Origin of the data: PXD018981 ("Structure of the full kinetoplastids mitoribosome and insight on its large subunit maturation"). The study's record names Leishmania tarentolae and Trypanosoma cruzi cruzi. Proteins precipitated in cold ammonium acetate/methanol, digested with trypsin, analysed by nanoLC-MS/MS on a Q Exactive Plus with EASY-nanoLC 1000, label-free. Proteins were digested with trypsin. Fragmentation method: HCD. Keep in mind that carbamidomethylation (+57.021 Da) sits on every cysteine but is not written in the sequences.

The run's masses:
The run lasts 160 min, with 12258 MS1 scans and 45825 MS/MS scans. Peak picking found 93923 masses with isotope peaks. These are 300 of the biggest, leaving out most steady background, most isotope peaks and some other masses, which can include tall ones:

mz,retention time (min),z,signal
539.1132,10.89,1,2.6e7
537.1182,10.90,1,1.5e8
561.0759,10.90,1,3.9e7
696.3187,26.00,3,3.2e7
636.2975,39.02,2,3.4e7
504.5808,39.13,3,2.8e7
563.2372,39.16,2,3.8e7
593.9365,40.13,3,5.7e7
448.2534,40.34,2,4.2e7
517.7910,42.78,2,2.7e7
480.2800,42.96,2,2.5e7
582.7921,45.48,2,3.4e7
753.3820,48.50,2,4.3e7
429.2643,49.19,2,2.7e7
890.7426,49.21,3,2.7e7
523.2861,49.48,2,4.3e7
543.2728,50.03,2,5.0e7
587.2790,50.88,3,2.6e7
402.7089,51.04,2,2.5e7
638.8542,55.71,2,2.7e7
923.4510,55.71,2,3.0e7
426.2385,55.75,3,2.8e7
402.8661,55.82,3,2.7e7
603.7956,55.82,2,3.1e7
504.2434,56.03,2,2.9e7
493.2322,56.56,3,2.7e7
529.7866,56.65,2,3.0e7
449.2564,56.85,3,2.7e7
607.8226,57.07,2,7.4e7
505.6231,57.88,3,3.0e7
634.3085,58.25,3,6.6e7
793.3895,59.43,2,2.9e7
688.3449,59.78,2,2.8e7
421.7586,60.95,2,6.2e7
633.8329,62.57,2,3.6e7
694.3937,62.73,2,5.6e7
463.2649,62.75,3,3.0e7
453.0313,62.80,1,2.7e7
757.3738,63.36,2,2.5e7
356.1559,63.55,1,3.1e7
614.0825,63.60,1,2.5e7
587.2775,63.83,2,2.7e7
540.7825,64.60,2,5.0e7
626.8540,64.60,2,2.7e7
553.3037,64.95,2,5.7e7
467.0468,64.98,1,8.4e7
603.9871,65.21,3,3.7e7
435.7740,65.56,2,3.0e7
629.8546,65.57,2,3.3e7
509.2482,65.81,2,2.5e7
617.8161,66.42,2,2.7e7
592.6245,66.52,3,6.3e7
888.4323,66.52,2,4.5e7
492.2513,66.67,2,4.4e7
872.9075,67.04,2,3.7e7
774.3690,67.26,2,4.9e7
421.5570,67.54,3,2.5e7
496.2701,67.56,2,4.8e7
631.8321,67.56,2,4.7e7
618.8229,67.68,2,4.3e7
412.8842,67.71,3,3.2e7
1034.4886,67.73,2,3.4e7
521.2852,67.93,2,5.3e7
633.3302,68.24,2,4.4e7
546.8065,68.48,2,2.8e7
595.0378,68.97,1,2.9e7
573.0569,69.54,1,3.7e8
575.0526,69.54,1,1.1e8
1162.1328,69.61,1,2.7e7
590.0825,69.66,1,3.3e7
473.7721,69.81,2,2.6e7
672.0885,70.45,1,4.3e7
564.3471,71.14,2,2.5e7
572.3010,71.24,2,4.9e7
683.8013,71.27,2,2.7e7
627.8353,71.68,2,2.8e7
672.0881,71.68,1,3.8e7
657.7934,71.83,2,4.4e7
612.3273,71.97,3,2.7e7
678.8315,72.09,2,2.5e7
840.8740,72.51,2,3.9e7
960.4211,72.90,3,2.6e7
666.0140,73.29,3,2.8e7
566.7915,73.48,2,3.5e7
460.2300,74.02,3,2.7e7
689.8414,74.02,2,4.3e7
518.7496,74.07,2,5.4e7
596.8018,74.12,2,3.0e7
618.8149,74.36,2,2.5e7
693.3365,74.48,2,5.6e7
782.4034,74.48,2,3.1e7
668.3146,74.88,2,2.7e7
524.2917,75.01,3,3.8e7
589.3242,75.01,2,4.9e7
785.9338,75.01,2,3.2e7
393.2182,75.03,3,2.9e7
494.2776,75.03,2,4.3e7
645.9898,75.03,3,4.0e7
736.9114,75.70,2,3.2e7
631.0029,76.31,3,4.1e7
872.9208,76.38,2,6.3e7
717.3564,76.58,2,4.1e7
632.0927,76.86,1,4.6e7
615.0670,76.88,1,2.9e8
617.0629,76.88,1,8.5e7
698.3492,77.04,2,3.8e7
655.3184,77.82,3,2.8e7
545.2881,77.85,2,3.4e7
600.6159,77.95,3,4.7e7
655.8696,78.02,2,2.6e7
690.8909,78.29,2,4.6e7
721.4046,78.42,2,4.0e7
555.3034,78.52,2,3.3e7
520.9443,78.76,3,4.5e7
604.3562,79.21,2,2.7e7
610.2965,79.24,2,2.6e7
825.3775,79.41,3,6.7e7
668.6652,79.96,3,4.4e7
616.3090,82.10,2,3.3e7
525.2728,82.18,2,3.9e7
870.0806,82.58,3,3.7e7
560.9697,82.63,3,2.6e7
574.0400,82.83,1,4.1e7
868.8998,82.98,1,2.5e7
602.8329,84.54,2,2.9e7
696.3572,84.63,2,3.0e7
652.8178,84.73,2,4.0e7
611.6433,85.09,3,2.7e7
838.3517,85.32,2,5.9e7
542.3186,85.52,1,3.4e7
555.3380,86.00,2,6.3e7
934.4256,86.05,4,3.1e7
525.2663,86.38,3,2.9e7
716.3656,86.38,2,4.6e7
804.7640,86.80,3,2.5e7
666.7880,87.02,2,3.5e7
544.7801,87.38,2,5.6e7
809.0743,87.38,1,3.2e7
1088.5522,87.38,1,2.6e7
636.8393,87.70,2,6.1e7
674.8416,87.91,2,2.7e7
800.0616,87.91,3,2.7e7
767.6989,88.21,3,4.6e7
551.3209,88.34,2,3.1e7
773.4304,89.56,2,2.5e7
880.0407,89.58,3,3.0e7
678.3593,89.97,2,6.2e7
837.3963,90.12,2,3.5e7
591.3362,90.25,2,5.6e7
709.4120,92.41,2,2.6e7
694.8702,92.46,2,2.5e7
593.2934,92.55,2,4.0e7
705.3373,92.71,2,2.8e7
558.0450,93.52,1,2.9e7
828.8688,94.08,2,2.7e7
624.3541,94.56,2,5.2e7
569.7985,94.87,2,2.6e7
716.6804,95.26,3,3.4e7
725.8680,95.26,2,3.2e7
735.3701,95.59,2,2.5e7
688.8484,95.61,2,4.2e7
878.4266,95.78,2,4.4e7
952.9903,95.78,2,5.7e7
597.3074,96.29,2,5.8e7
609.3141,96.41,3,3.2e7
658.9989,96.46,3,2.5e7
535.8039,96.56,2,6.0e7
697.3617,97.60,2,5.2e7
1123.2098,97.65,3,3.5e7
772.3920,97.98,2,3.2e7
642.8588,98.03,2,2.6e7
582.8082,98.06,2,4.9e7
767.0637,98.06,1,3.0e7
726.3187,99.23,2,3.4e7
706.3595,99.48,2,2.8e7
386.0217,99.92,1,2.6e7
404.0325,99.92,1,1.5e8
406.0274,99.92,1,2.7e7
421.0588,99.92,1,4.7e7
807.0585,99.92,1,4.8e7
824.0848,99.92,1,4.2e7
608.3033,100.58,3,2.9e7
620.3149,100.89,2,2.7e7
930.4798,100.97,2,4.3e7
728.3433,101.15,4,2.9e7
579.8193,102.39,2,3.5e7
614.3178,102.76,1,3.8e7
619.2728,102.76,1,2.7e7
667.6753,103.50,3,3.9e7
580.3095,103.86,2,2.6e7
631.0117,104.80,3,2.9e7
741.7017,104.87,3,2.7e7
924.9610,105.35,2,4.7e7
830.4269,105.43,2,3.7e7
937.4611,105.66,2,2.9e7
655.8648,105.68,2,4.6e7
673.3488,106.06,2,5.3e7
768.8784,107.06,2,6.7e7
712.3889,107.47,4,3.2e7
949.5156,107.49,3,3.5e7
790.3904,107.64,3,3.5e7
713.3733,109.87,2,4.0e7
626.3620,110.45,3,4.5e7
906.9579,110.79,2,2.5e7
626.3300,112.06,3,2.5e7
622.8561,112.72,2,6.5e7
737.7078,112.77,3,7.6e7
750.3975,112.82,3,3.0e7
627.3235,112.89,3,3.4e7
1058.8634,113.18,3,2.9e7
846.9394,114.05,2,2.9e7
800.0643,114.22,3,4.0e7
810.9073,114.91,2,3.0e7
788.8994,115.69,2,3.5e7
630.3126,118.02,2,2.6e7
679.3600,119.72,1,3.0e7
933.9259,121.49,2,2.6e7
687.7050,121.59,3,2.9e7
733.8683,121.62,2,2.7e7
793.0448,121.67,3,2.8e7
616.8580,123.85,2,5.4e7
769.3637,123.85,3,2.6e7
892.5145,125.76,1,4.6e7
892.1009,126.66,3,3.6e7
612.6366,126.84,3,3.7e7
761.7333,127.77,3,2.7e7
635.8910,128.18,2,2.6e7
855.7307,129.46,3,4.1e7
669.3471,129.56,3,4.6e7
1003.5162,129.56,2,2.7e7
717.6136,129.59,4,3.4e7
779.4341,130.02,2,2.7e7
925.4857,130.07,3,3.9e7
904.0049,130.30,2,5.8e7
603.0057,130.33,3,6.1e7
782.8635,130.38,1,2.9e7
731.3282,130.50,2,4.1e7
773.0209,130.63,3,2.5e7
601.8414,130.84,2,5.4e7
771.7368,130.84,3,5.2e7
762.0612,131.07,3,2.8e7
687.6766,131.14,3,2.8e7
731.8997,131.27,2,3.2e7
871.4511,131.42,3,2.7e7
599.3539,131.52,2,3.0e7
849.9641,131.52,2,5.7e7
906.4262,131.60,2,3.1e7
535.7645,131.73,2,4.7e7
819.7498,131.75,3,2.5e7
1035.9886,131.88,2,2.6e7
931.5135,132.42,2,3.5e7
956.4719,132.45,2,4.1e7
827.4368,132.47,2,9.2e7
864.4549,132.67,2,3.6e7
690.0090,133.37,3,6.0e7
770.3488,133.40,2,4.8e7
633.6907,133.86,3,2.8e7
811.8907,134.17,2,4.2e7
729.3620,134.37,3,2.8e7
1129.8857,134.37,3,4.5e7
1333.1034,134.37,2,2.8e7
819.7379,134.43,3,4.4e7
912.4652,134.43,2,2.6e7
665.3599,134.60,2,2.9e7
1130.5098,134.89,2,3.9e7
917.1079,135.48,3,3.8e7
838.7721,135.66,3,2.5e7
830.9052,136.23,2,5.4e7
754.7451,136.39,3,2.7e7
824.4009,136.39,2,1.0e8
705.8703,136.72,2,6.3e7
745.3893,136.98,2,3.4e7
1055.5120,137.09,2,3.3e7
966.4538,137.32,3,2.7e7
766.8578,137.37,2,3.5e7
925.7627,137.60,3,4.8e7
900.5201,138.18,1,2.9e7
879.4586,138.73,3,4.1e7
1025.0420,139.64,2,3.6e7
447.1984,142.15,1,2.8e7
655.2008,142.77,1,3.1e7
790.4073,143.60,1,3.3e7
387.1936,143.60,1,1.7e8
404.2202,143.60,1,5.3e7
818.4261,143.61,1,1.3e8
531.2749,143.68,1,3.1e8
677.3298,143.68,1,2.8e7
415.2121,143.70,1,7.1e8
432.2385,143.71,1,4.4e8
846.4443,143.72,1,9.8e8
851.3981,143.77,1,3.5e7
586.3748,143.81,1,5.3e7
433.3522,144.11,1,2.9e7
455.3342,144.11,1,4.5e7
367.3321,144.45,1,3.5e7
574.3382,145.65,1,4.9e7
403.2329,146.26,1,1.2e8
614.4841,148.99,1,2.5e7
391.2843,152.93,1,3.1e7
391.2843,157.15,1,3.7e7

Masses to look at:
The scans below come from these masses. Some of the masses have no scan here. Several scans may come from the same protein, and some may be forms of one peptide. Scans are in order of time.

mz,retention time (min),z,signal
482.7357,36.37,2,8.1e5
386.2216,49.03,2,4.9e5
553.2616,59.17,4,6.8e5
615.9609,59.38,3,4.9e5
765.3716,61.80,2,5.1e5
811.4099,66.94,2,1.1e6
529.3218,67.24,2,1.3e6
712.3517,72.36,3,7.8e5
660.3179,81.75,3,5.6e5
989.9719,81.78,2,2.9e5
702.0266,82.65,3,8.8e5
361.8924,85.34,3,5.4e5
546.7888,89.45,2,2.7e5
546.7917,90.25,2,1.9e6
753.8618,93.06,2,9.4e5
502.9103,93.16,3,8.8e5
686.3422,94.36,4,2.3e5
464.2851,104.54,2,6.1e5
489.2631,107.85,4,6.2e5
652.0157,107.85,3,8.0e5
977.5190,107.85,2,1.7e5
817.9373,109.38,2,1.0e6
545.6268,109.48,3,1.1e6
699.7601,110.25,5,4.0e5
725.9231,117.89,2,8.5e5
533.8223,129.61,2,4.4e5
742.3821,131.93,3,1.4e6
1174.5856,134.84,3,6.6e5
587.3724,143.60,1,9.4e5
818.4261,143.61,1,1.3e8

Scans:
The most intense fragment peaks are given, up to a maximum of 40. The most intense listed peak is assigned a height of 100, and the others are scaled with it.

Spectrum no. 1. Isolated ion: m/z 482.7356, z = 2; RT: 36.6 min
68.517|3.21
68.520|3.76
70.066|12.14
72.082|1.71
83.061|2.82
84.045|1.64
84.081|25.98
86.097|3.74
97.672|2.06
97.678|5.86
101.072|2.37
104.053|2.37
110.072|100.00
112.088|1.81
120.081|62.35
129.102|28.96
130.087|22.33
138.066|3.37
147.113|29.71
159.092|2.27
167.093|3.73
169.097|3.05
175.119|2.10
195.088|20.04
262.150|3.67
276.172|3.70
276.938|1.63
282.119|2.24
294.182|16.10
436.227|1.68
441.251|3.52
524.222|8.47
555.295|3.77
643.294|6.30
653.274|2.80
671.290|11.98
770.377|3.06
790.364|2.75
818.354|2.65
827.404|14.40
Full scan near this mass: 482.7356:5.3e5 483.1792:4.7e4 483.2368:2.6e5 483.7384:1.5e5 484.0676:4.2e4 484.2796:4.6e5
What it could be: {"HGSQGGFFK": "99%"}
Source protein: Uncharacterized protein (LtaPh_3007100, A0A640KT46)
Identified fragments: 110.07: immonium H | 120.08: immonium F | 147.11: y1 | 129.10: y1-H2O | 84.08: immonium K-NH3 | 130.09: y1-NH3 | 195.09: b2 | 294.18: y2 | 827.40: y8 | 671.29: b7 | 524.22: b6 | 643.29: a7 | 555.30: y5 | 167.09: a2 | 276.17: y2-H2O | 441.25: y3 | 770.38: y7 | 653.27: b7-H2O | 790.36: a8 | 818.35: b8 | 101.07: immonium Q | 282.12: b3 | 84.05: immonium Q-NH3

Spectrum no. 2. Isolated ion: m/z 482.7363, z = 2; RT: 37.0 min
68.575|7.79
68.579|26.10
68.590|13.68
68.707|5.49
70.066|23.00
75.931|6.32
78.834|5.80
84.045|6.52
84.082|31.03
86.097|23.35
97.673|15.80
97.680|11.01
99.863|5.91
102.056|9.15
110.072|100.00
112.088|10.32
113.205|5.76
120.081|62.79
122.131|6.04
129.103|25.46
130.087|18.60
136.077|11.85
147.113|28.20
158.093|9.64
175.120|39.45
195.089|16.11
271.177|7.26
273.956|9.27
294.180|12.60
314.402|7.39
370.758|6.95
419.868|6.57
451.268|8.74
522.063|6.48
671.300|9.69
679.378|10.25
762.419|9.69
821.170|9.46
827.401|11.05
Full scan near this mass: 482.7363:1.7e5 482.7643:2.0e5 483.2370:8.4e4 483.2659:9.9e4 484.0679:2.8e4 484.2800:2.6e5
Same precursor as scan 1 and at about the same time. Shared peaks include that scan's b2, b7, y1, y2 and y8.
What it could be: {"HGSQGGFFK": "98%"}
Source protein: Uncharacterized protein (LtaPh_3007100, A0A640KT46)
Identified fragments: 110.07: immonium H | 120.08: immonium F | 84.08: immonium K-NH3 | 147.11: y1 | 129.10: y1-H2O | 130.09: y1-NH3 | 195.09: b2 | 294.18: y2 | 827.40: y8 | 671.30: b7 | 84.05: immonium Q-NH3

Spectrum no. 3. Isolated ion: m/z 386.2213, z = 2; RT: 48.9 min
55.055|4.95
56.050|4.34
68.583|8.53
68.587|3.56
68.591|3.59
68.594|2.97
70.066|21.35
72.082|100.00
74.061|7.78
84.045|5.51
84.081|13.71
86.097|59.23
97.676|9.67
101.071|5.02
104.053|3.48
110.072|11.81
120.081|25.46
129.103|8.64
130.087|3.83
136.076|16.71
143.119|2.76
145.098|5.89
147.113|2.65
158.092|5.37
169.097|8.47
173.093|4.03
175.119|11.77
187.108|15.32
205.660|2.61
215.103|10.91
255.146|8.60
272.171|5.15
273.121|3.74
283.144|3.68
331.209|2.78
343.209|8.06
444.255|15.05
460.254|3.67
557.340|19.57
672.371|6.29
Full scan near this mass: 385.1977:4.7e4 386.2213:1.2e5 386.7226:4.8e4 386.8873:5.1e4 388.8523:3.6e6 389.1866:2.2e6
What it could be: {"VDLTAPR": "99%"}
Source protein: Uncharacterized protein (LtaPh_3007100, A0A640KT46)
Identified fragments: 72.08: immonium V | 86.10: immonium L/I | 70.07: immonium P | 557.34: y5 | 187.11: a2 | 444.26: y4 | 175.12: y1 | 215.10: b2 | 255.15: y2-NH3 | 169.10: int(AP) | 343.21: y3 | 74.06: immonium T | 672.37: y6 | 145.10: int(TA-CO) | 158.09: y1-NH3 | 272.17: y2 | 173.09: int(TA)

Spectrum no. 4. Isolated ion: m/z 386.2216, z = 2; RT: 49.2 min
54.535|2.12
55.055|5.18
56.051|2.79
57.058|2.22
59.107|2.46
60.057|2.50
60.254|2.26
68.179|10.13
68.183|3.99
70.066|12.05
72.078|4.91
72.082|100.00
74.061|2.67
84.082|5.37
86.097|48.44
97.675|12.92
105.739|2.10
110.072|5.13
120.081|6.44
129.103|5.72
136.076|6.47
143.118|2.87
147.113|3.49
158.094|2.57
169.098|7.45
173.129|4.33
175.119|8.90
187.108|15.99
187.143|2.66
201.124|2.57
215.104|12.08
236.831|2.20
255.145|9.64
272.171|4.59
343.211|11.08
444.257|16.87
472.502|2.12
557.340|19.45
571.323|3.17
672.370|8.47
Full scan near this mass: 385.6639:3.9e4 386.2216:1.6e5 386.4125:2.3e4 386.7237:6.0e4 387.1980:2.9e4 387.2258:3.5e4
Same precursor as scan 3 and at about the same time. The peaks in common include scan 3's b2, y1, y2, y3, y4, y5 and y6.
What it could be: {"VDLTAPR": "99%"}
Source protein: Uncharacterized protein (LtaPh_3007100, A0A640KT46)
Identified fragments: 72.08: immonium V | 86.10: immonium L/I | 557.34: y5 | 444.26: y4 | 187.11: a2 | 215.10: b2 | 70.07: immonium P | 343.21: y3 | 255.15: y2-NH3 | 175.12: y1 | 672.37: y6 | 169.10: int(AP) | 272.17: y2 | 74.06: immonium T | 158.09: y1-NH3

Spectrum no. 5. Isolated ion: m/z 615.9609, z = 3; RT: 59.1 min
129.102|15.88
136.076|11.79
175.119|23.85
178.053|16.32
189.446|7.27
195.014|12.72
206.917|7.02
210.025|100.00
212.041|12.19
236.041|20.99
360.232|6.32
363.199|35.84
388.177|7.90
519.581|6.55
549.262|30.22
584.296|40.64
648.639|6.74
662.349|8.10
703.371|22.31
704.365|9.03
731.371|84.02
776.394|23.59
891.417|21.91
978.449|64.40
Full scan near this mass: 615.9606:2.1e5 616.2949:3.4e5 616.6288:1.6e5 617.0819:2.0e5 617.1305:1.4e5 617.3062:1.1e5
What it could be: {"CRAPVFHSDNLADTSR": "99%"}
Source protein: Uncharacterized protein (LtaPh_0200500, A0A640K7N5)
Identified fragments: 731.37: b6 | 978.45: y9 | 584.30: b5 | 363.20: y3 | 549.26: y5 | 175.12: y1 | 776.39: y7 | 703.37: a6 | 891.42: y8 | 662.35: y6 | 388.18: b3

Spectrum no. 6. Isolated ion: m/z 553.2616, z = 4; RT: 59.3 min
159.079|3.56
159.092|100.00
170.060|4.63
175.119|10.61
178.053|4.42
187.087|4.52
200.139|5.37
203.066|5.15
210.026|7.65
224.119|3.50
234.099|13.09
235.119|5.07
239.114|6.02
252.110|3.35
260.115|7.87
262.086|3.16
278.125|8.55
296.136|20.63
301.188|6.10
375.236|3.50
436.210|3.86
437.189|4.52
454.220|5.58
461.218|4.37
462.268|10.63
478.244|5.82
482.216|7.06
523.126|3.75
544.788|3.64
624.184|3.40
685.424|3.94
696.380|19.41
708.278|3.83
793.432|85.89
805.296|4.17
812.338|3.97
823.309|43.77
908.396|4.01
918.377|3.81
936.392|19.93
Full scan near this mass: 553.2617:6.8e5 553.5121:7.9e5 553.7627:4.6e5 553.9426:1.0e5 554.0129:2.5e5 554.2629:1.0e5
What it could be: {"KATCCSDLWGTHPPHSTVR": "99%"}
Source protein: Uncharacterized protein (LtaPh_0200500, A0A640K7N5)
Identified fragments: 159.09: immonium W | 793.43: y7 | 823.31: b7 | 296.14: int(GTH) | 936.39: b8 | 696.38: y6 | 462.27: y4 | 175.12: y1 | 278.13: int(GTH-H2O) | 482.22: int(WGTH) | 301.19: b3 | 239.11: int(TH) | 200.14: b2 | 203.07: int(SD) | 235.12: int(HP) | 461.22: b4 | 805.30: b7-H2O | 908.40: a8 | 708.28: b6 | 918.38: b8-H2O | 523.13: int(CCSD) | 544.79: y10++ | 159.08: int(GT) | 375.24: y3 | 262.09: int(TC)

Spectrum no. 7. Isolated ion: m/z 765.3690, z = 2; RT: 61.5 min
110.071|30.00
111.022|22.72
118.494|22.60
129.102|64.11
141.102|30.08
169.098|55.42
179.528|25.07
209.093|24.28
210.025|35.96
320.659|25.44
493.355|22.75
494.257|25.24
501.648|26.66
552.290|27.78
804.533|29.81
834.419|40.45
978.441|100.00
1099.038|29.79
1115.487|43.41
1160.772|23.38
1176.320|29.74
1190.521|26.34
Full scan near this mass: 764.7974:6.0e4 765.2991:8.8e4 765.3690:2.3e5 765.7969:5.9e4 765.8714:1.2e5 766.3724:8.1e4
What it could be: {"APVFHSDNLADTSR": "60%", "other": "40%"}
Source protein: Uncharacterized protein (LtaPh_0200500, A0A640K7N5), if the peptide is right
Identified fragments: 978.44: y9 | 169.10: b2 | 1115.49: y10 | 141.10: a2 | 110.07: immonium H | 552.29: b5

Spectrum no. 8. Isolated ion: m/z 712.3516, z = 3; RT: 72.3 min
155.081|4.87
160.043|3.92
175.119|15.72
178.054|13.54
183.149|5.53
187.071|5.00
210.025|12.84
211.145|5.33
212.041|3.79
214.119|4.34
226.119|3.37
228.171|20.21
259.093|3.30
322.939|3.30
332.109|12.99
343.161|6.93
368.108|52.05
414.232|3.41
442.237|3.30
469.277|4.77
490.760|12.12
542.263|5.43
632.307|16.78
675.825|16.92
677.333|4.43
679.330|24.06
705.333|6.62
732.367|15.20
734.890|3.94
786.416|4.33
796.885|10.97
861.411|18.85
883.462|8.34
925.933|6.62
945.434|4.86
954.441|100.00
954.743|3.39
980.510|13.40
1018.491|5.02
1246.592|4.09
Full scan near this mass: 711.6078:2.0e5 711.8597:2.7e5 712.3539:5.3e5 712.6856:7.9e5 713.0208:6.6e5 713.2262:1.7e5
What it could be: {"VKGEEELSPGPCVYVCRR": "99%"}
Source protein: Uncharacterized protein (LtaPh_0200500, A0A640K7N5)
Identified fragments: 954.44: y16++ | 679.33: y17+++ | 228.17: b2 | 861.41: y14++ | 675.83: y11++ | 632.31: y10++ | 175.12: y1 | 732.37: y12++ | 796.89: y13++ | 925.93: y15++ | 211.15: b2-NH3 | 1018.49: y17++ | 187.07: int(GE) | 155.08: int(PG) | 945.43: y16-H2O++ | 1246.59: y10-NH3 | 414.23: b4 | 259.09: int(EE)

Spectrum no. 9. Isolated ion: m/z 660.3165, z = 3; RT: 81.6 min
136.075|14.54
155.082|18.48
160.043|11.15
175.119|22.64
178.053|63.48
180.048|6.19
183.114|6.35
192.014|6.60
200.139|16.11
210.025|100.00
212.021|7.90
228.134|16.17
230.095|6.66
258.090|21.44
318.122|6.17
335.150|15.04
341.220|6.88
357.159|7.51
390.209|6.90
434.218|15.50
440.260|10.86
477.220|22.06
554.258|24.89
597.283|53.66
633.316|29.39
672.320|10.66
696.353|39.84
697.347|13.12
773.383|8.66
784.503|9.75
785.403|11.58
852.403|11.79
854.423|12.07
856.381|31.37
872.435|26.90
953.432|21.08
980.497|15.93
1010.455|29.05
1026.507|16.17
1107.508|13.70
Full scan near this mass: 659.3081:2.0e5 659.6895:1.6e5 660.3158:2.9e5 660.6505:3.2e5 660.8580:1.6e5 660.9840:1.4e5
What it could be: {"VKGEEELSPGPCVYVCR": "99%"}
Source protein: Uncharacterized protein (LtaPh_0200500, A0A640K7N5)
Identified fragments: 597.28: y4 | 696.35: y5 | 856.38: y6 | 1010.46: y8 | 872.44: b8 | 554.26: y9++ | 175.12: y1 | 477.22: y7++ | 258.09: int(PC) | 953.43: y7 | 155.08: int(PG) | 1026.51: b10 | 434.22: y3 | 335.15: y2 | 136.08: immonium Y | 1107.51: y9 | 854.42: b8-H2O | 785.40: b7 | 672.32: b6 | 357.16: int(PCV) | 230.10: int(PC-CO) | 318.12: y2-NH3

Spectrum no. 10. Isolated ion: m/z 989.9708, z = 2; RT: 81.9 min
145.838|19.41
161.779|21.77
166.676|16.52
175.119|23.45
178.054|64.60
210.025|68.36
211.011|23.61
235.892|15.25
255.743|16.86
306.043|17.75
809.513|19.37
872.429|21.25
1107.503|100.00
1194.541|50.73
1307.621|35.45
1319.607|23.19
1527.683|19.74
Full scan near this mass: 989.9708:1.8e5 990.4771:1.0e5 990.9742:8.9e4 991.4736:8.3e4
The same neutral mass as scan 9, at another charge and at about the same time. The peaks in common include scan 9's b8, y1 and y9.
What it could be: {"VKGEEELSPGPCVYVCR": "90%"}
Source protein: Uncharacterized protein (LtaPh_0200500, A0A640K7N5)
Identified fragments: 1107.50: y9 | 1194.54: y10 | 1307.62: y11 | 175.12: y1 | 872.43: b8

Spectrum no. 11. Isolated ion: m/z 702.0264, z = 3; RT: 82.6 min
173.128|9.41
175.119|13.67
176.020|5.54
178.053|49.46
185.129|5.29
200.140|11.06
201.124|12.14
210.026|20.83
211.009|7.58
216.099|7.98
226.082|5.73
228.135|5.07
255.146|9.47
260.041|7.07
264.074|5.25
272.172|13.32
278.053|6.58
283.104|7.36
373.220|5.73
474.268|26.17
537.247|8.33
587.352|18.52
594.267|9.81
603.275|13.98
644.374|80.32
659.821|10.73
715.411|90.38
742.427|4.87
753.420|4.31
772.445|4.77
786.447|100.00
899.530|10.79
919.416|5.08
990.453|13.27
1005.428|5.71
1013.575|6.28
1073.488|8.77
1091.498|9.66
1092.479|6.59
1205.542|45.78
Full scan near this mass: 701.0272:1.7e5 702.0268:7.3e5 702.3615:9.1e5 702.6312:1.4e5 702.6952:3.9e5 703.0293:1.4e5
What it could be: {"LSDTSRDGSATNIAAGLTTPR": "99%"}
Source protein: Uncharacterized protein (LtaPh_0200500, A0A640K7N5)
Identified fragments: 786.45: y8 | 715.41: y7 | 644.37: y6 | 1205.54: b12 | 474.27: y4 | 587.35: y5 | 603.28: b12++ | 175.12: y1 | 272.17: y2 | 990.45: b10 | 201.12: b2 | 200.14: int(NI-CO) | 899.53: y9 | 659.82: b13++ | 594.27: b12-H2O++ | 1091.50: b11 | 255.15: y2-NH3 | 173.13: a2 | 1073.49: b11-H2O | 537.25: b11-H2O++ | 216.10: int(TN) | 1013.58: y10 | 373.22: y3 | 185.13: int(IA) | 919.42: b9 | 228.14: int(NI)

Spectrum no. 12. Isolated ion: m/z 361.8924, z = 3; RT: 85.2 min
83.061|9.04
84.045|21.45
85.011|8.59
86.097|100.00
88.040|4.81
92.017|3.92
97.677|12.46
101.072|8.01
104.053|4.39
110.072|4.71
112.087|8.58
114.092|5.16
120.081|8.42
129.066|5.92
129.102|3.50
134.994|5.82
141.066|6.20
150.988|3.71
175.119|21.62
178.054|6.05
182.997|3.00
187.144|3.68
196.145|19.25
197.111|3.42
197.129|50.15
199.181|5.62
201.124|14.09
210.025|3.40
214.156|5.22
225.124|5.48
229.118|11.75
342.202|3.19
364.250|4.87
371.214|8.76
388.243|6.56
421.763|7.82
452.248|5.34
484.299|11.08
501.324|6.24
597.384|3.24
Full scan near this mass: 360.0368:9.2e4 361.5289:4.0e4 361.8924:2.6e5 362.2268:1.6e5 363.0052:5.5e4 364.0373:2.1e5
What it could be: {"QLDLLLGRR": "99%"}
Source protein: Uncharacterized protein (LtaPh_3007100, A0A640KT46)
Identified fragments: 86.10: immonium L/I | 175.12: y1 | 84.05: immonium Q-NH3 | 201.12: int(LD-CO) | 229.12: int(LD) | 484.30: y4-NH3 | 371.21: y3-NH3 | 112.09: immonium R-NH3 | 101.07: a1 | 421.76: y7++ | 388.24: y3 | 501.32: y4 | 225.12: b2-NH3 | 452.25: b4-H2O | 214.16: a2 | 364.25: y6++ | 88.04: immonium D | 597.38: y5-NH3 | 342.20: int(LDL)

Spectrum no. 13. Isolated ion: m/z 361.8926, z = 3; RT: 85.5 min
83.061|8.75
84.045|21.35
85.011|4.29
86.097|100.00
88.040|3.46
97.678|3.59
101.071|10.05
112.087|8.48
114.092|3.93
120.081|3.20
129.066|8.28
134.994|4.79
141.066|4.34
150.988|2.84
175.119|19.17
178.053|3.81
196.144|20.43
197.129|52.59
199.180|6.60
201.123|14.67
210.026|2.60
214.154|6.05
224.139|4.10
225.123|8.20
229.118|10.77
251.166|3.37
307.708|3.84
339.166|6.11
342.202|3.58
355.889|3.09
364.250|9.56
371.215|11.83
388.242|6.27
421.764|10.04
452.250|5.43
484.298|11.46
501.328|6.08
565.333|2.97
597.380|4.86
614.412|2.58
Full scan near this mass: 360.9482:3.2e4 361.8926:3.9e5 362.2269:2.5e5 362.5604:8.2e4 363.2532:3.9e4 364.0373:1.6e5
Same precursor as scan 12 and at about the same time. Recurring here: scan 12's y1, y3, y4, y6++ and y7++.
What it could be: {"QLDLLLGRR": "99%"}
Source protein: Uncharacterized protein (LtaPh_3007100, A0A640KT46)
Identified fragments: 86.10: immonium L/I | 84.05: immonium Q-NH3 | 175.12: y1 | 201.12: int(LD-CO) | 371.22: y3-NH3 | 484.30: y4-NH3 | 229.12: int(LD) | 101.07: a1 | 421.76: y7++ | 364.25: y6++ | 112.09: immonium R-NH3 | 225.12: b2-NH3 | 388.24: y3 | 339.17: b3-H2O | 501.33: y4 | 214.15: a2 | 452.25: b4-H2O | 597.38: y5-NH3 | 224.14: b2-H2O | 307.71: y5++ | 342.20: int(LDL) | 88.04: immonium D | 251.17: y4++ | 355.89: parent-H2O+++ | 565.33: b5-H2O | 614.41: y5

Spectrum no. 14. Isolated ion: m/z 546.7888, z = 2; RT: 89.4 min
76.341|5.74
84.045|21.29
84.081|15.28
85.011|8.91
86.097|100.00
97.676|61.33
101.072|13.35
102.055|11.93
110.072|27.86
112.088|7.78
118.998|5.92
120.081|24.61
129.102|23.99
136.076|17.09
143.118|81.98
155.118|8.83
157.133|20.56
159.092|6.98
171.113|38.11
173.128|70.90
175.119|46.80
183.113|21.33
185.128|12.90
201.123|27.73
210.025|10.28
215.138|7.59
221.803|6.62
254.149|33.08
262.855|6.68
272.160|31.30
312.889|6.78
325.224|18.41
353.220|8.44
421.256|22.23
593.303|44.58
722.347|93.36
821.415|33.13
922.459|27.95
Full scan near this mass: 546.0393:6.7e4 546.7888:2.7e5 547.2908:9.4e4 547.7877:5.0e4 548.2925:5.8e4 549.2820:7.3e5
What it could be: {"GLTVEGDFVR": "99%"}
Source protein: Uncharacterized protein (LtaPh_0200500, A0A640K7N5)
Identified fragments: 86.10: immonium L/I | 722.35: y6 | 143.12: a2 | 173.13: int(TV-CO) | 175.12: y1 | 593.30: y5 | 171.11: b2 | 821.42: y7 | 254.15: b3-H2O | 272.16: b3 | 922.46: y8 | 201.12: int(TV) | 120.08: immonium F | 421.26: y3 | 183.11: int(TV-H2O) | 84.05: immonium E-H2O | 102.06: immonium E | 353.22: b4-H2O | 112.09: immonium R-NH3 | 215.14: int(LT)

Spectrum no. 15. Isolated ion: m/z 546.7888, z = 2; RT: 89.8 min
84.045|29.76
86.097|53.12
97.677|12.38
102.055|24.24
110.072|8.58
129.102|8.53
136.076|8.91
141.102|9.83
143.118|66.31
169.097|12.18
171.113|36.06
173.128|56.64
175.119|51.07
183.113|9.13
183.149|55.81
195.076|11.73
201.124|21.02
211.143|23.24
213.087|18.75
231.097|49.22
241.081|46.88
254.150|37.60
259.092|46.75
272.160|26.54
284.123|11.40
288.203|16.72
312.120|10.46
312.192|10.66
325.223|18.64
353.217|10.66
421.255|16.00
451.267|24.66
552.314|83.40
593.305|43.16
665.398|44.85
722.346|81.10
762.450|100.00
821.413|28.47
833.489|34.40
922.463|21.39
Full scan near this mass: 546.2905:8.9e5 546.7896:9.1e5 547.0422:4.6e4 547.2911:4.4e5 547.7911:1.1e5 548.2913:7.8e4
Same precursor as scan 14 and at about the same time. The peaks in common include that scan's b2, b3, y1, y3, y5, y6, y7 and y8.
What it could be: {"GLTVEGDFVR": "99%"}
Source protein: Uncharacterized protein (LtaPh_0200500, A0A640K7N5)
Identified fragments: 722.35: y6 | 143.12: a2 | 86.10: immonium L/I | 175.12: y1 | 593.31: y5 | 254.15: b3-H2O | 171.11: b2 | 84.05: immonium E-H2O | 821.41: y7 | 272.16: b3 | 102.06: immonium E | 922.46: y8 | 421.26: y3 | 353.22: b4-H2O
Likely also present: EEAPLTYLR, charge 2, m/z 546.29; its peaks: 259.09: b2 | 288.20: y2 | 451.27: y3 | 552.31: y4 | 665.40: y5 | 762.45: y6 | 833.49: y7

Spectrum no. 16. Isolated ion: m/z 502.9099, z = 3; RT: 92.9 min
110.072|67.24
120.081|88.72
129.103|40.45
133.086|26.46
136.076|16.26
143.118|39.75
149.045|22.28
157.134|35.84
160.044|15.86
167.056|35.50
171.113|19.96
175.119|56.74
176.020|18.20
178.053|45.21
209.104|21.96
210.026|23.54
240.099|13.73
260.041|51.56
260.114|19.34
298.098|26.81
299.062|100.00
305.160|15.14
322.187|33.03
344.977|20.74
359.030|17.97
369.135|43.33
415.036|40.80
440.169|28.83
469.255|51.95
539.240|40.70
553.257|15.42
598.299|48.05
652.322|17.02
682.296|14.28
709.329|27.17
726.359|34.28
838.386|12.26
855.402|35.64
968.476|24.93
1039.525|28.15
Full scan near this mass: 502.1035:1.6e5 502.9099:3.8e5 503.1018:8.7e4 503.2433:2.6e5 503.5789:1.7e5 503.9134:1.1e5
What it could be: {"VACHAIEQEFFR": "99%"}
Source protein: Uncharacterized protein (LtaPh_3007100, A0A640KT46)
Identified fragments: 120.08: immonium F | 110.07: immonium H | 175.12: y1 | 469.26: y3 | 598.30: y4 | 369.14: int(ACH) | 539.24: b5 | 143.12: a2 | 855.40: y6 | 726.36: y5 | 322.19: y2 | 440.17: int(ACHA) | 1039.53: y8 | 709.33: y5-NH3 | 298.10: int(CH) | 968.48: y7 | 209.10: int(HA) | 171.11: b2 | 652.32: b6 | 305.16: y2-NH3

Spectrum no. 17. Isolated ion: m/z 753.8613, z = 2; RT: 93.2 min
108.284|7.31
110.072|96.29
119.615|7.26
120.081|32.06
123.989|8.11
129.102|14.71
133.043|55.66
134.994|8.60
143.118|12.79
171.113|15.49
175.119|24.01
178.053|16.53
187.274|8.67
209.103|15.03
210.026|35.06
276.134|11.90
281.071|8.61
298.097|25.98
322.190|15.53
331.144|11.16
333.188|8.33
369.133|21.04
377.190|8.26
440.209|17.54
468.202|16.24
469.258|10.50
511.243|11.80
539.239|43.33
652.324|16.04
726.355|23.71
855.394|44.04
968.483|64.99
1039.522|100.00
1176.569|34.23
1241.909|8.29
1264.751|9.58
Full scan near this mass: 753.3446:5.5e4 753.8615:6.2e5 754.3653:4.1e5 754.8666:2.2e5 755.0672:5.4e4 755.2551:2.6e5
Same neutral mass as scan 16, in a different charge state and at about the same time. Recurring here: that scan's b6, y1, y2, y3, y5, y6, y7 and y8.
What it could be: {"VACHAIEQEFFR": "99%"}
Source protein: Uncharacterized protein (LtaPh_3007100, A0A640KT46)
Identified fragments: 1039.52: y8 | 110.07: immonium H | 968.48: y7 | 133.04: immonium C(cam) | 855.39: y6 | 539.24: b5 | 1176.57: y9 | 120.08: immonium F | 298.10: int(CH) | 175.12: y1 | 726.36: y5 | 369.13: int(ACH) | 440.21: a4 | 468.20: b4 | 652.32: b6 | 322.19: y2 | 171.11: b2 | 209.10: int(HA) | 143.12: a2 | 511.24: a5 | 331.14: b3 | 469.26: y3

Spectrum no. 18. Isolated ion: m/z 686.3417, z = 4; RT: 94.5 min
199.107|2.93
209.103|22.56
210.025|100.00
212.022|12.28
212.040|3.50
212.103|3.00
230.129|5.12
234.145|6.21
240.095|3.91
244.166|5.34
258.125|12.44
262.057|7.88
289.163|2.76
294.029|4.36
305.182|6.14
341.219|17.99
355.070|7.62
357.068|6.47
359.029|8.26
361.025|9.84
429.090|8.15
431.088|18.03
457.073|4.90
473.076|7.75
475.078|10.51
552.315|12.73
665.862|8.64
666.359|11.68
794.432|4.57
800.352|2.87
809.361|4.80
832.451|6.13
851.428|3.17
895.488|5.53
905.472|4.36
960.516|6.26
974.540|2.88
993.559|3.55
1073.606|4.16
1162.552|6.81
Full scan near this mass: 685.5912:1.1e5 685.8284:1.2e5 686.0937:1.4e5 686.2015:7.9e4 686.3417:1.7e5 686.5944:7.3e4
What it could be: {"GGETTHEALAEHAETTLPTELPNPPK via the M+2 peak": "60%", "other": "40%"}
Source protein: Uncharacterized protein (LtaPh_3007100, A0A640KT46), if the peptide is right
Identified fragments: 341.22: y3 | 552.32: y5 | 895.49: y8 | 244.17: y2 | 809.36: b16-H2O++ | 794.43: y7 | 974.54: y9-H2O

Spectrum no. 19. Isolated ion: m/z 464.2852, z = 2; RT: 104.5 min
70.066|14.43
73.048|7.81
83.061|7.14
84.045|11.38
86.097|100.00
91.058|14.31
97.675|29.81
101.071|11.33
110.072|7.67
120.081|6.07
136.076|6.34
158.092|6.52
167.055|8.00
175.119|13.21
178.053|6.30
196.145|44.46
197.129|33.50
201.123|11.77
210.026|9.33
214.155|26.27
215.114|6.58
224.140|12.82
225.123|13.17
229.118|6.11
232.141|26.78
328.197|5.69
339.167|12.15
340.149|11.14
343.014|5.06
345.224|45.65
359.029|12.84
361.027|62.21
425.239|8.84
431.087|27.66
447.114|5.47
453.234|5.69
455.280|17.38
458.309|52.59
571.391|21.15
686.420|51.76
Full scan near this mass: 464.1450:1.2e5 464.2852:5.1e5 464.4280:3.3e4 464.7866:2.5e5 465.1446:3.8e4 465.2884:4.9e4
Relative to scan 12, this peptide measures about 156.10 Da lighter. Shared peaks include that scan's y1. Shifted by that mass: scan 12's y3 to 232.14 (y2 here), y4 to 345.22 (y3 here).
What it could be: {"QLDLLLGR": "99%"}
Source protein: Uncharacterized protein (LtaPh_3007100, A0A640KT46)
Identified fragments: 86.10: immonium L/I | 458.31: y4 | 686.42: y6 | 345.22: y3 | 232.14: y2 | 214.16: a2 | 571.39: y5 | 455.28: parent-H2O++ | 175.12: y1 | 225.12: b2-NH3 | 224.14: b2-H2O | 339.17: b3-H2O | 201.12: int(LD-CO) | 84.05: immonium Q-NH3 | 101.07: a1 | 340.15: b3-NH3 | 215.11: y2-NH3 | 158.09: y1-NH3 | 229.12: int(LD) | 328.20: y3-NH3 | 453.23: b4-NH3

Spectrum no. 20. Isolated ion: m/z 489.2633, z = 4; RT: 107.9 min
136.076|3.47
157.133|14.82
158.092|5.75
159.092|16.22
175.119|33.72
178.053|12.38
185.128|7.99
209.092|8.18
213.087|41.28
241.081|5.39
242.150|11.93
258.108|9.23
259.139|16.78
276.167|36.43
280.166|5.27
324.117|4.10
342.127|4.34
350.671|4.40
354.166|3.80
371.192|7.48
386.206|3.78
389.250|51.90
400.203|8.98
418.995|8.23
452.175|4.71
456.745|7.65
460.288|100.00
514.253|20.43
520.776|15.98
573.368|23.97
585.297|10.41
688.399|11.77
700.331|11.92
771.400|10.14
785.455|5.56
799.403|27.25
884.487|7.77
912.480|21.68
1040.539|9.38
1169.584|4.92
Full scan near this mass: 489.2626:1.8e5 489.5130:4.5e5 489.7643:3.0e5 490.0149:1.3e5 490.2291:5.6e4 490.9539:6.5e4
What it could be: {"YRGHWVLQEPDIAITR": "99%"}
Source protein: Uncharacterized protein (LtaPh_3007100, A0A640KT46)
Identified fragments: 460.29: y4 | 389.25: y3 | 213.09: int(PD) | 276.17: y2 | 175.12: y1 | 799.40: b6 | 573.37: y5 | 912.48: b7 | 514.25: b4 | 259.14: y2-NH3 | 159.09: immonium W | 520.78: b8++ | 157.13: int(IA-CO) | 242.15: int(LQ) | 700.33: b5 | 688.40: y6 | 585.30: b9++ | 771.40: a6 | 1040.54: b8 | 258.11: int(QE) | 400.20: b6++ | 185.13: int(IA) | 884.49: a7 | 456.75: b7++ | 371.19: int(LQE) | 158.09: y1-NH3 | 785.46: y7 | 1169.58: b9 | 350.67: b5++ | 342.13: int(EPD) | 324.12: int(EPD-H2O) | 136.08: immonium Y

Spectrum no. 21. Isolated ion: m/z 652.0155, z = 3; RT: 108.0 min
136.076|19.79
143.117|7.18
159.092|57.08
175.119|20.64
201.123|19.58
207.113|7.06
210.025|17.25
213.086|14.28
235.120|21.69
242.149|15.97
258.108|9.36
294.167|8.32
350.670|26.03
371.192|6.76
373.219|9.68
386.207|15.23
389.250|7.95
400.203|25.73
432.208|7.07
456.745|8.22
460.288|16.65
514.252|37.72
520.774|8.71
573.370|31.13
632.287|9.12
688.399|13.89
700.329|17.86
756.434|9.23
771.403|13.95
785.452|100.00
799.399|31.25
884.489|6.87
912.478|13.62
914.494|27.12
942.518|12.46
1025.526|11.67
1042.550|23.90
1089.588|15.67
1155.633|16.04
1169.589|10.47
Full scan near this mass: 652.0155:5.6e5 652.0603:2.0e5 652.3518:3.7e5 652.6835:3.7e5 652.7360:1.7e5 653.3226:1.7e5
Same neutral mass as scan 20, in a different charge state and at about the same time. Shared peaks include scan 20's b8++, b9, y1, y3, y4, y5, y6 and y7.
What it could be: {"YRGHWVLQEPDIAITR": "99%"}
Source protein: Uncharacterized protein (LtaPh_3007100, A0A640KT46)
Identified fragments: 785.45: y7 | 159.09: immonium W | 514.25: b4 | 799.40: b6 | 573.37: y5 | 914.49: y8 | 350.67: b5++ | 400.20: b6++ | 1042.55: y9 | 175.12: y1 | 136.08: immonium Y | 700.33: b5 | 460.29: y4 | 1155.63: y10 | 242.15: int(LQ) | 213.09: int(PD) | 771.40: a6 | 688.40: y6 | 912.48: b7 | 1025.53: y9-NH3 | 1169.59: b9 | 258.11: int(QE) | 520.77: b8++ | 456.75: b7++ | 389.25: y3 | 884.49: a7 | 371.19: int(LQE)

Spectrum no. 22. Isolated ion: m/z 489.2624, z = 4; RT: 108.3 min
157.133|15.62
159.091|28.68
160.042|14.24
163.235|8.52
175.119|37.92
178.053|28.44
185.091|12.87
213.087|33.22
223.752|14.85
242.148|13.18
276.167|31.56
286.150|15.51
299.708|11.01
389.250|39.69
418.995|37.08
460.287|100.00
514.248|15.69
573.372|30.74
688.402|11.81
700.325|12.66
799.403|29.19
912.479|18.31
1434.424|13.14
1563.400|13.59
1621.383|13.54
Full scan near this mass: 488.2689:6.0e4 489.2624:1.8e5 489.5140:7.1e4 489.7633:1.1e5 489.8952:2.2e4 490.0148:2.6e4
The same precursor as scan 20 and at about the same time. The peaks in common include scan 20's b6, b7, y1, y2, y3, y4, y5 and y6.
What it could be: {"YRGHWVLQEPDIAITR": "99%"}
Source protein: Uncharacterized protein (LtaPh_3007100, A0A640KT46)
Identified fragments: 460.29: y4 | 389.25: y3 | 175.12: y1 | 213.09: int(PD) | 276.17: y2 | 573.37: y5 | 799.40: b6 | 159.09: immonium W | 912.48: b7 | 514.25: b4 | 242.15: int(LQ) | 185.09: int(PD-CO) | 700.33: b5 | 688.40: y6

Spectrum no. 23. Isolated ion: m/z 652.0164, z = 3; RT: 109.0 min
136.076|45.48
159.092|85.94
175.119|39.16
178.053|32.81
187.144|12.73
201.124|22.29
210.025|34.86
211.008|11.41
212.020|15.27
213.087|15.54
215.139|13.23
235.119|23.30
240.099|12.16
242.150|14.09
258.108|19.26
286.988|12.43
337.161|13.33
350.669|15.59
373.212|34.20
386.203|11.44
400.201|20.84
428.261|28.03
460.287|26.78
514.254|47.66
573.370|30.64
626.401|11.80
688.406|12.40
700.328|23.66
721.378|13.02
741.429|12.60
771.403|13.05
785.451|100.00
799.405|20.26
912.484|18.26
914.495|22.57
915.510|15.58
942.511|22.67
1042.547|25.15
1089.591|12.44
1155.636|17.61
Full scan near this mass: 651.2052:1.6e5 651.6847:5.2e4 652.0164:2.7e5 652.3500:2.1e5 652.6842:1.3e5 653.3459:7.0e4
Same precursor as scan 21. Shared peaks include scan 21's y1, y4, y5, y6, y7, y8, y9 and y10.
What it could be: {"YRGHWVLQEPDIAITR": "99%"}
Source protein: Uncharacterized protein (LtaPh_3007100, A0A640KT46)
Identified fragments: 785.45: y7 | 159.09: immonium W | 514.25: b4 | 136.08: immonium Y | 175.12: y1 | 573.37: y5 | 460.29: y4 | 1042.55: y9 | 700.33: b5 | 914.50: y8 | 400.20: b6++ | 799.41: b6 | 258.11: int(QE) | 912.48: b7 | 1155.64: y10 | 350.67: b5++ | 213.09: int(PD) | 242.15: int(LQ) | 215.14: int(IT) | 771.40: a6 | 187.14: int(IT-CO) | 688.41: y6 | 240.10: int(QE-H2O)

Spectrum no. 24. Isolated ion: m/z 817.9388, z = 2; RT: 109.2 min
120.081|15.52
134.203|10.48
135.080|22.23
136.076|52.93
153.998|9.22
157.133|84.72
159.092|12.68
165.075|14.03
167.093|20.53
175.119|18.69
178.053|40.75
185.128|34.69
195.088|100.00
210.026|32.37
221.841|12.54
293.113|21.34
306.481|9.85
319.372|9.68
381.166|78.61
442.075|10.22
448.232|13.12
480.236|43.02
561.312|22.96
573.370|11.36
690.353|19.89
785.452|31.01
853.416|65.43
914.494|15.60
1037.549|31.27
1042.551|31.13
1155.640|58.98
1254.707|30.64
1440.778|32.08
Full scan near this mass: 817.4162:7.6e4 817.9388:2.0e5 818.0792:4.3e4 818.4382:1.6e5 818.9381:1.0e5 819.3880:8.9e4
Compared with scan 22, the neutral mass is about 319.16 Da lighter. Shared peaks include that scan's y1 and y5. Moved by the same mass: scan 22's b4 to 195.09 (b2 here), b5 to 381.17 (b3 here), b6 to 480.24 (b4 here).
What it could be: {"GHWVLQEPDIAITR": "99%"}
Source protein: Uncharacterized protein (LtaPh_3007100, A0A640KT46)
Identified fragments: 195.09: b2 | 157.13: int(IA-CO) | 381.17: b3 | 1155.64: y10 | 480.24: b4 | 185.13: int(IA) | 1440.78: y12 | 1042.55: y9 | 785.45: y7 | 1254.71: y11 | 167.09: a2 | 175.12: y1 | 914.49: y8 | 159.09: immonium W | 573.37: y5

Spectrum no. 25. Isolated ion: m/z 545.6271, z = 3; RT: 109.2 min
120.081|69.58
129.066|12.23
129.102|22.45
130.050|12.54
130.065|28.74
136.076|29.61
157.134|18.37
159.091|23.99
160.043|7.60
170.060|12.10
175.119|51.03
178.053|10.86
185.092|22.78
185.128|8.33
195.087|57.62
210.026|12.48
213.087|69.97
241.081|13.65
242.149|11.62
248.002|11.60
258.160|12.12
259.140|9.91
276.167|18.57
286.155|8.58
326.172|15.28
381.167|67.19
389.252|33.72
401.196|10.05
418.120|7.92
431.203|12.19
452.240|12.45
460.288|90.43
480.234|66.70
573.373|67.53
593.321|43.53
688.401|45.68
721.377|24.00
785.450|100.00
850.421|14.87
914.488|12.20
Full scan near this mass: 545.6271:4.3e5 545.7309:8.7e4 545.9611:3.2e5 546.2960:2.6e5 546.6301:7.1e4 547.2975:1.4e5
Same neutral mass as scan 24, in a different charge state and at about the same time. The peaks in common include that scan's b2, b3, b4, y1, y5, y7 and y8.
What it could be: {"GHWVLQEPDIAITR": "99%"}
Source protein: Uncharacterized protein (LtaPh_3007100, A0A640KT46)
Identified fragments: 785.45: y7 | 460.29: y4 | 213.09: int(PD) | 573.37: y5 | 381.17: b3 | 480.23: b4 | 195.09: b2 | 175.12: y1 | 688.40: y6 | 593.32: b5 | 389.25: y3 | 721.38: b6 | 159.09: immonium W | 185.09: int(PD-CO) | 276.17: y2 | 157.13: int(IA-CO) | 326.17: int(PDI) | 850.42: b7 | 452.24: a4 | 914.49: y8 | 258.16: int(WV-CO) | 242.15: int(LQ) | 259.14: y2-NH3 | 286.16: int(WV) | 185.13: int(IA)

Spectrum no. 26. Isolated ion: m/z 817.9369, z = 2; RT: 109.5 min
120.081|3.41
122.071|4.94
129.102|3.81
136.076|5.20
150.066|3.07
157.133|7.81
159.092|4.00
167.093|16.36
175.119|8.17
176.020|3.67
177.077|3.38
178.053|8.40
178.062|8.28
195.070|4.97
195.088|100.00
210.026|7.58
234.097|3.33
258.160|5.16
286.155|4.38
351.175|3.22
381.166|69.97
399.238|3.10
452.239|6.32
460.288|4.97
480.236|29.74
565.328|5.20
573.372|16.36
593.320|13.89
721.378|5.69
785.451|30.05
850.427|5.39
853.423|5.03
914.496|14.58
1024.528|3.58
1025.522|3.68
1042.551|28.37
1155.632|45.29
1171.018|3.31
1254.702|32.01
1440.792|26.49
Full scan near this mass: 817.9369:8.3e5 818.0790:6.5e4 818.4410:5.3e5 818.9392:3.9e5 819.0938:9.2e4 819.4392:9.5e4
The same neutral mass as scan 25, in a different charge state and at about the same time. Shared peaks include scan 25's b5, b6, b7, y1, y4, y5, y7 and y8.
What it could be: {"GHWVLQEPDIAITR": "99%"}
Source protein: Uncharacterized protein (LtaPh_3007100, A0A640KT46)
Identified fragments: 195.09: b2 | 381.17: b3 | 1155.63: y10 | 1254.70: y11 | 785.45: y7 | 480.24: b4 | 1042.55: y9 | 1440.79: y12 | 167.09: a2 | 573.37: y5 | 914.50: y8 | 593.32: b5 | 175.12: y1 | 452.24: a4 | 721.38: b6 | 850.43: b7 | 565.33: a5 | 258.16: int(WV-CO) | 460.29: y4 | 286.16: int(WV) | 159.09: immonium W | 1025.52: y9-NH3 | 177.08: b2-H2O | 399.24: int(WVL)

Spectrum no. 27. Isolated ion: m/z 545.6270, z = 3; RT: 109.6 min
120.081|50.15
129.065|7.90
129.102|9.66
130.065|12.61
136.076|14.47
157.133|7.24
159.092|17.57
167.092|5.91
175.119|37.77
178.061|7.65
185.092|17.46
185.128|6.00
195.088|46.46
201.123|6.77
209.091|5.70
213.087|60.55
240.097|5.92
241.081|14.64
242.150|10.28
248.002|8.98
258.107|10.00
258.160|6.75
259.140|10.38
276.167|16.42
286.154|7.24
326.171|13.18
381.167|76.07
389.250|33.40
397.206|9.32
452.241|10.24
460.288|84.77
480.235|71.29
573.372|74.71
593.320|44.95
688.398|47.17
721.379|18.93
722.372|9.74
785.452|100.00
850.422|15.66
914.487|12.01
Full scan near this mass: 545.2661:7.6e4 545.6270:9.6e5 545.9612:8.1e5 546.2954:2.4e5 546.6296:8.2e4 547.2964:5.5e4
Same neutral mass as scan 26, at another charge and at about the same time. Shared peaks include that scan's b5, b6, b7, y1, y4, y5, y7 and y8.
What it could be: {"GHWVLQEPDIAITR": "99%"}
Source protein: Uncharacterized protein (LtaPh_3007100, A0A640KT46)
Identified fragments: 785.45: y7 | 460.29: y4 | 381.17: b3 | 573.37: y5 | 480.24: b4 | 213.09: int(PD) | 688.40: y6 | 195.09: b2 | 593.32: b5 | 175.12: y1 | 389.25: y3 | 721.38: b6 | 159.09: immonium W | 185.09: int(PD-CO) | 276.17: y2 | 850.42: b7 | 326.17: int(PDI) | 914.49: y8 | 259.14: y2-NH3 | 242.15: int(LQ) | 452.24: a4 | 258.11: int(QE) | 722.37: b13-NH3++ | 397.21: int(PDIA) | 157.13: int(IA-CO) | 286.15: int(WV) | 258.16: int(WV-CO) | 185.13: int(IA) | 240.10: int(QE-H2O) | 167.09: a2

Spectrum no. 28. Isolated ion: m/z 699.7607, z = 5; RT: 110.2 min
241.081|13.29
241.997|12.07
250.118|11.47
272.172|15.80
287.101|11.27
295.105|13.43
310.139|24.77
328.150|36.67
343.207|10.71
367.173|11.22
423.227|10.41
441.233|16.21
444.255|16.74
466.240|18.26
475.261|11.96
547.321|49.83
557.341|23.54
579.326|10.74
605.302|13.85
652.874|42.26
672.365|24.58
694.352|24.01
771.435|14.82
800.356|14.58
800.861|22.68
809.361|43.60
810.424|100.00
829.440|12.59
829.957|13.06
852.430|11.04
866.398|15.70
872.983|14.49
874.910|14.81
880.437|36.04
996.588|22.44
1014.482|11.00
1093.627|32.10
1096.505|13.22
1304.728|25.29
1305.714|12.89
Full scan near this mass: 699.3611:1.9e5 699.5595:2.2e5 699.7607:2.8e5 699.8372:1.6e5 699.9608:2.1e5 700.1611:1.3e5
What it could be: {"GGETTHEALAEHAETTLPTELPNPPKVDLTAPR via the M+2 peak": "90%"}
Source protein: Uncharacterized protein (LtaPh_3007100, A0A640KT46)
Identified fragments: 547.32: y10++ | 809.36: b16-H2O++ | 652.87: y12++ | 328.15: int(PTE) | 1093.63: y10 | 1304.73: y12 | 310.14: int(PTE-H2O) | 672.37: y6 | 557.34: y5 | 996.59: y9 | 444.26: y4 | 441.23: int(LPTE) | 272.17: y2 | 771.44: y7 | 874.91: b17++ | 872.98: y16++ | 1096.51: b11 | 343.21: y3

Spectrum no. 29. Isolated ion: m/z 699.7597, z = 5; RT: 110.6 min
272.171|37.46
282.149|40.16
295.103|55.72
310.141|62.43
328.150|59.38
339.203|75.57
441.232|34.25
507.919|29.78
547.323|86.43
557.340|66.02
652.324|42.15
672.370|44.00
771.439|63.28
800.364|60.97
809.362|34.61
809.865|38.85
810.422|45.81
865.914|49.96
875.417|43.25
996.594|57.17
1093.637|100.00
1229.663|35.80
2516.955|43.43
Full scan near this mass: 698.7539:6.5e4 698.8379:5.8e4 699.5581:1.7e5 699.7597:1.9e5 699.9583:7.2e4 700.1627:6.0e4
What it could be: {"GGETTHEALAEHAETTLPTELPNPPKVDLTAPR via the M+2 peak": "60%", "other": "40%"}
Source protein: Uncharacterized protein (LtaPh_3007100, A0A640KT46), if the peptide is right
Identified fragments: 1093.64: y10 | 547.32: y10++ | 557.34: y5 | 771.44: y7 | 310.14: int(PTE-H2O) | 328.15: int(PTE) | 996.59: y9 | 865.91: b17-H2O++ | 672.37: y6 | 809.87: b16-H2O++ isotope | 272.17: y2 | 809.36: b16-H2O++ | 441.23: int(LPTE)

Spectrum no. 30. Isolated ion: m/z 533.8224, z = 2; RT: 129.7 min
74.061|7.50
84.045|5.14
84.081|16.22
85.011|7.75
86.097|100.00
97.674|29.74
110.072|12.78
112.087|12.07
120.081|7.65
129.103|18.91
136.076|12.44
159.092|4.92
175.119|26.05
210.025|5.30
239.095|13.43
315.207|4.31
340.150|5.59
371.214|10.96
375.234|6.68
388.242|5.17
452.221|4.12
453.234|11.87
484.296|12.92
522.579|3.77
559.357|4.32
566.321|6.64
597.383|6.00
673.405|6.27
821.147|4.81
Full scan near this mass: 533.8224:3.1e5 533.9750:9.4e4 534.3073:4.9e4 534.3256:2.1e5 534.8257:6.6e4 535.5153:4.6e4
What it could be: {"(-17.03)-QLDLLLGRR": "99%"}
Source protein: Uncharacterized protein (LtaPh_3007100, A0A640KT46)
Identified fragments: 86.10: immonium L/I | 175.12: y1 | 484.30: y4-NH3 | 112.09: immonium R-NH3 | 453.23: b4 | 371.21: y3-NH3 | 566.32: b5 | 597.38: y5-NH3 | 340.15: b3 | 388.24: y3 | 84.05: a1

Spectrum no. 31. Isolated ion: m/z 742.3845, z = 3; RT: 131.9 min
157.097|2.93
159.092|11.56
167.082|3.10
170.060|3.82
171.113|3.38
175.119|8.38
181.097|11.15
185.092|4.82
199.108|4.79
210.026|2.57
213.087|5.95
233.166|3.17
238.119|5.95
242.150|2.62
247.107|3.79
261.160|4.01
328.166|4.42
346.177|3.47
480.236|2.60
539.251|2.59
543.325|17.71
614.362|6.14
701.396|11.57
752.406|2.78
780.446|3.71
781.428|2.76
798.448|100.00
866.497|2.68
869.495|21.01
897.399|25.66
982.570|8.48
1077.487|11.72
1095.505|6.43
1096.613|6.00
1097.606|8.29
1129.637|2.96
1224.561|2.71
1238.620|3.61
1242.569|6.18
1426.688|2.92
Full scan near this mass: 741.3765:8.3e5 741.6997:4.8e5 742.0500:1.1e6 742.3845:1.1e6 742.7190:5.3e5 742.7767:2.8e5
What it could be: {"VGWHSSGWPTFLAPSAPSALR via the M+1 peak": "99%"}
Source protein: Uncharacterized protein (LtaPh_0200500, A0A640K7N5)
Identified fragments: 798.45: y8 | 897.40: b8 | 543.33: y5 | 1077.49: b10-H2O | 701.40: y7 | 159.09: immonium W | 181.10: int(PT-H2O) | 982.57: y10 | 175.12: y1 | 1095.51: b10 | 1242.57: b11 | 614.36: y6 | 185.09: int(PS) | 199.11: int(PT) | 328.17: int(PTF-H2O) | 261.16: int(FL) | 346.18: int(PTF) | 171.11: int(PT-CO) | 233.17: int(FL-CO) | 167.08: int(PS-H2O) | 1129.64: y11 | 157.10: b2 | 1426.69: b13 | 781.43: y8-NH3 | 1224.56: b11-H2O | 480.24: b4 | 539.25: b10-H2O++

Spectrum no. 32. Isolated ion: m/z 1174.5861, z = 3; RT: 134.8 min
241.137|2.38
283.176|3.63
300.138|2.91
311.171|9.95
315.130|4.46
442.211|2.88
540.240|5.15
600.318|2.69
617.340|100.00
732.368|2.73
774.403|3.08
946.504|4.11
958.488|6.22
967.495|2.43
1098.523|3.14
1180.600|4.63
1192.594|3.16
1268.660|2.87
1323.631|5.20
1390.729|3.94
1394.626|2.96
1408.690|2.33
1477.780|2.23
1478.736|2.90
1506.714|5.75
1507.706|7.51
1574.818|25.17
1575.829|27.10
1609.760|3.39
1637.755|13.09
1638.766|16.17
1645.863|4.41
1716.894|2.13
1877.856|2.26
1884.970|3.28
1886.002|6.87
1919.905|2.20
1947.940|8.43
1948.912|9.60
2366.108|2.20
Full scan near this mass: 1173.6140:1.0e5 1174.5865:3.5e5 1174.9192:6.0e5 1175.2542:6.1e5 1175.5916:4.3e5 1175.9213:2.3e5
What it could be: {"DAQPGAPPERSDTAIMPAAAPSPISFTLDPPFTR": "90%"}
Source protein: Uncharacterized protein (LtaPh_0200500, A0A640K7N5)
Identified fragments: 617.34: y5 | 1575.83: y14 isotope | 1574.82: y14 | 1638.77: b16 isotope | 1637.76: b16 | 311.17: int(PAAA) | 1947.94: b20 | 1507.71: b15 isotope | 1506.71: b15 | 540.24: b6 | 1180.60: y10 | 315.13: b3 | 1645.86: y15 | 946.50: y8 | 1390.73: y12 | 1609.76: a16 | 1884.97: y18 | 300.14: int(MPA) | 732.37: y6 | 600.32: y5-NH3 | 1477.78: y13 | 1716.89: y16

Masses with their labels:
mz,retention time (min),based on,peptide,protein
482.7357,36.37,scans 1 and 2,HGSQGGFFK,Uncharacterized protein (A0A640KT46)
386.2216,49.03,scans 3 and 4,VDLTAPR,Uncharacterized protein (A0A640KT46)
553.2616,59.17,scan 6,KATCCSDLWGTHPPHSTVR,Uncharacterized protein (A0A640K7N5)
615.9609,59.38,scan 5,CRAPVFHSDNLADTSR,Uncharacterized protein (A0A640K7N5)
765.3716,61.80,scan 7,APVFHSDNLADTSR (uncertain),"Uncharacterized protein (A0A640K7N5), if the peptide is right"
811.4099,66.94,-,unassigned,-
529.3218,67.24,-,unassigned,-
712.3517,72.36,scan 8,VKGEEELSPGPCVYVCRR,Uncharacterized protein (A0A640K7N5)
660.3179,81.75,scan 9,VKGEEELSPGPCVYVCR,Uncharacterized protein (A0A640K7N5)
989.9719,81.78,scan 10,VKGEEELSPGPCVYVCR,Uncharacterized protein (A0A640K7N5)
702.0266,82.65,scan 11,LSDTSRDGSATNIAAGLTTPR,Uncharacterized protein (A0A640K7N5)
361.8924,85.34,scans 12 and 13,QLDLLLGRR,Uncharacterized protein (A0A640KT46)
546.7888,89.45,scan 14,GLTVEGDFVR,Uncharacterized protein (A0A640K7N5)
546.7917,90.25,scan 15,GLTVEGDFVR,Uncharacterized protein (A0A640K7N5)
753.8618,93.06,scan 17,VACHAIEQEFFR,Uncharacterized protein (A0A640KT46)
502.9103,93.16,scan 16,VACHAIEQEFFR,Uncharacterized protein (A0A640KT46)
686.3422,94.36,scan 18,GGETTHEALAEHAETTLPTELPNPPK via the M+2 peak (uncertain),"Uncharacterized protein (A0A640KT46), if the peptide is right"
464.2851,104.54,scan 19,QLDLLLGR,Uncharacterized protein (A0A640KT46)
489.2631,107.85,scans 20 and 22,YRGHWVLQEPDIAITR,Uncharacterized protein (A0A640KT46)
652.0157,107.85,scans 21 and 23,YRGHWVLQEPDIAITR,Uncharacterized protein (A0A640KT46)
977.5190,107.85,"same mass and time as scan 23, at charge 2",YRGHWVLQEPDIAITR,Uncharacterized protein (A0A640KT46)
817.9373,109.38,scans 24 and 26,GHWVLQEPDIAITR,Uncharacterized protein (A0A640KT46)
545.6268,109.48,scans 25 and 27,GHWVLQEPDIAITR,Uncharacterized protein (A0A640KT46)
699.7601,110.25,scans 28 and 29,GGETTHEALAEHAETTLPTELPNPPKVDLTAPR via the M+2 peak,Uncharacterized protein (A0A640KT46)
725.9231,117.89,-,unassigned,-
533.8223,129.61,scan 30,(-17.03)-QLDLLLGRR,Uncharacterized protein (A0A640KT46)
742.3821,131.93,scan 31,VGWHSSGWPTFLAPSAPSALR via the M+1 peak,Uncharacterized protein (A0A640K7N5)
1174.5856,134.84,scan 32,DAQPGAPPERSDTAIMPAAAPSPISFTLDPPFTR,Uncharacterized protein (A0A640K7N5)
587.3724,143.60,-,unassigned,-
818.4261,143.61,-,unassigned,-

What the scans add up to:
- Scans 1, 2, 3, 4, 12, 13, 16, 17, 19, 20, 21, 22, 23, 24, 25, 26, 27, 28 and 30: 8 peptides of Uncharacterized protein (LtaPh_3007100, A0A640KT46). These scans cover residues 120-131, 173-181, 188-196, 209-241 and 252-267 of its 275 residues. Scans 18 and 29 may belong here too.
- Scans 5, 6, 8, 9, 10, 11, 14, 15, 31 and 32: 8 peptides of Uncharacterized protein (LtaPh_0200500, A0A640K7N5). These scans cover residues 145-163, 181-269, 282-302 and 318-327 of its 400 residues. Scan 7 may belong here too.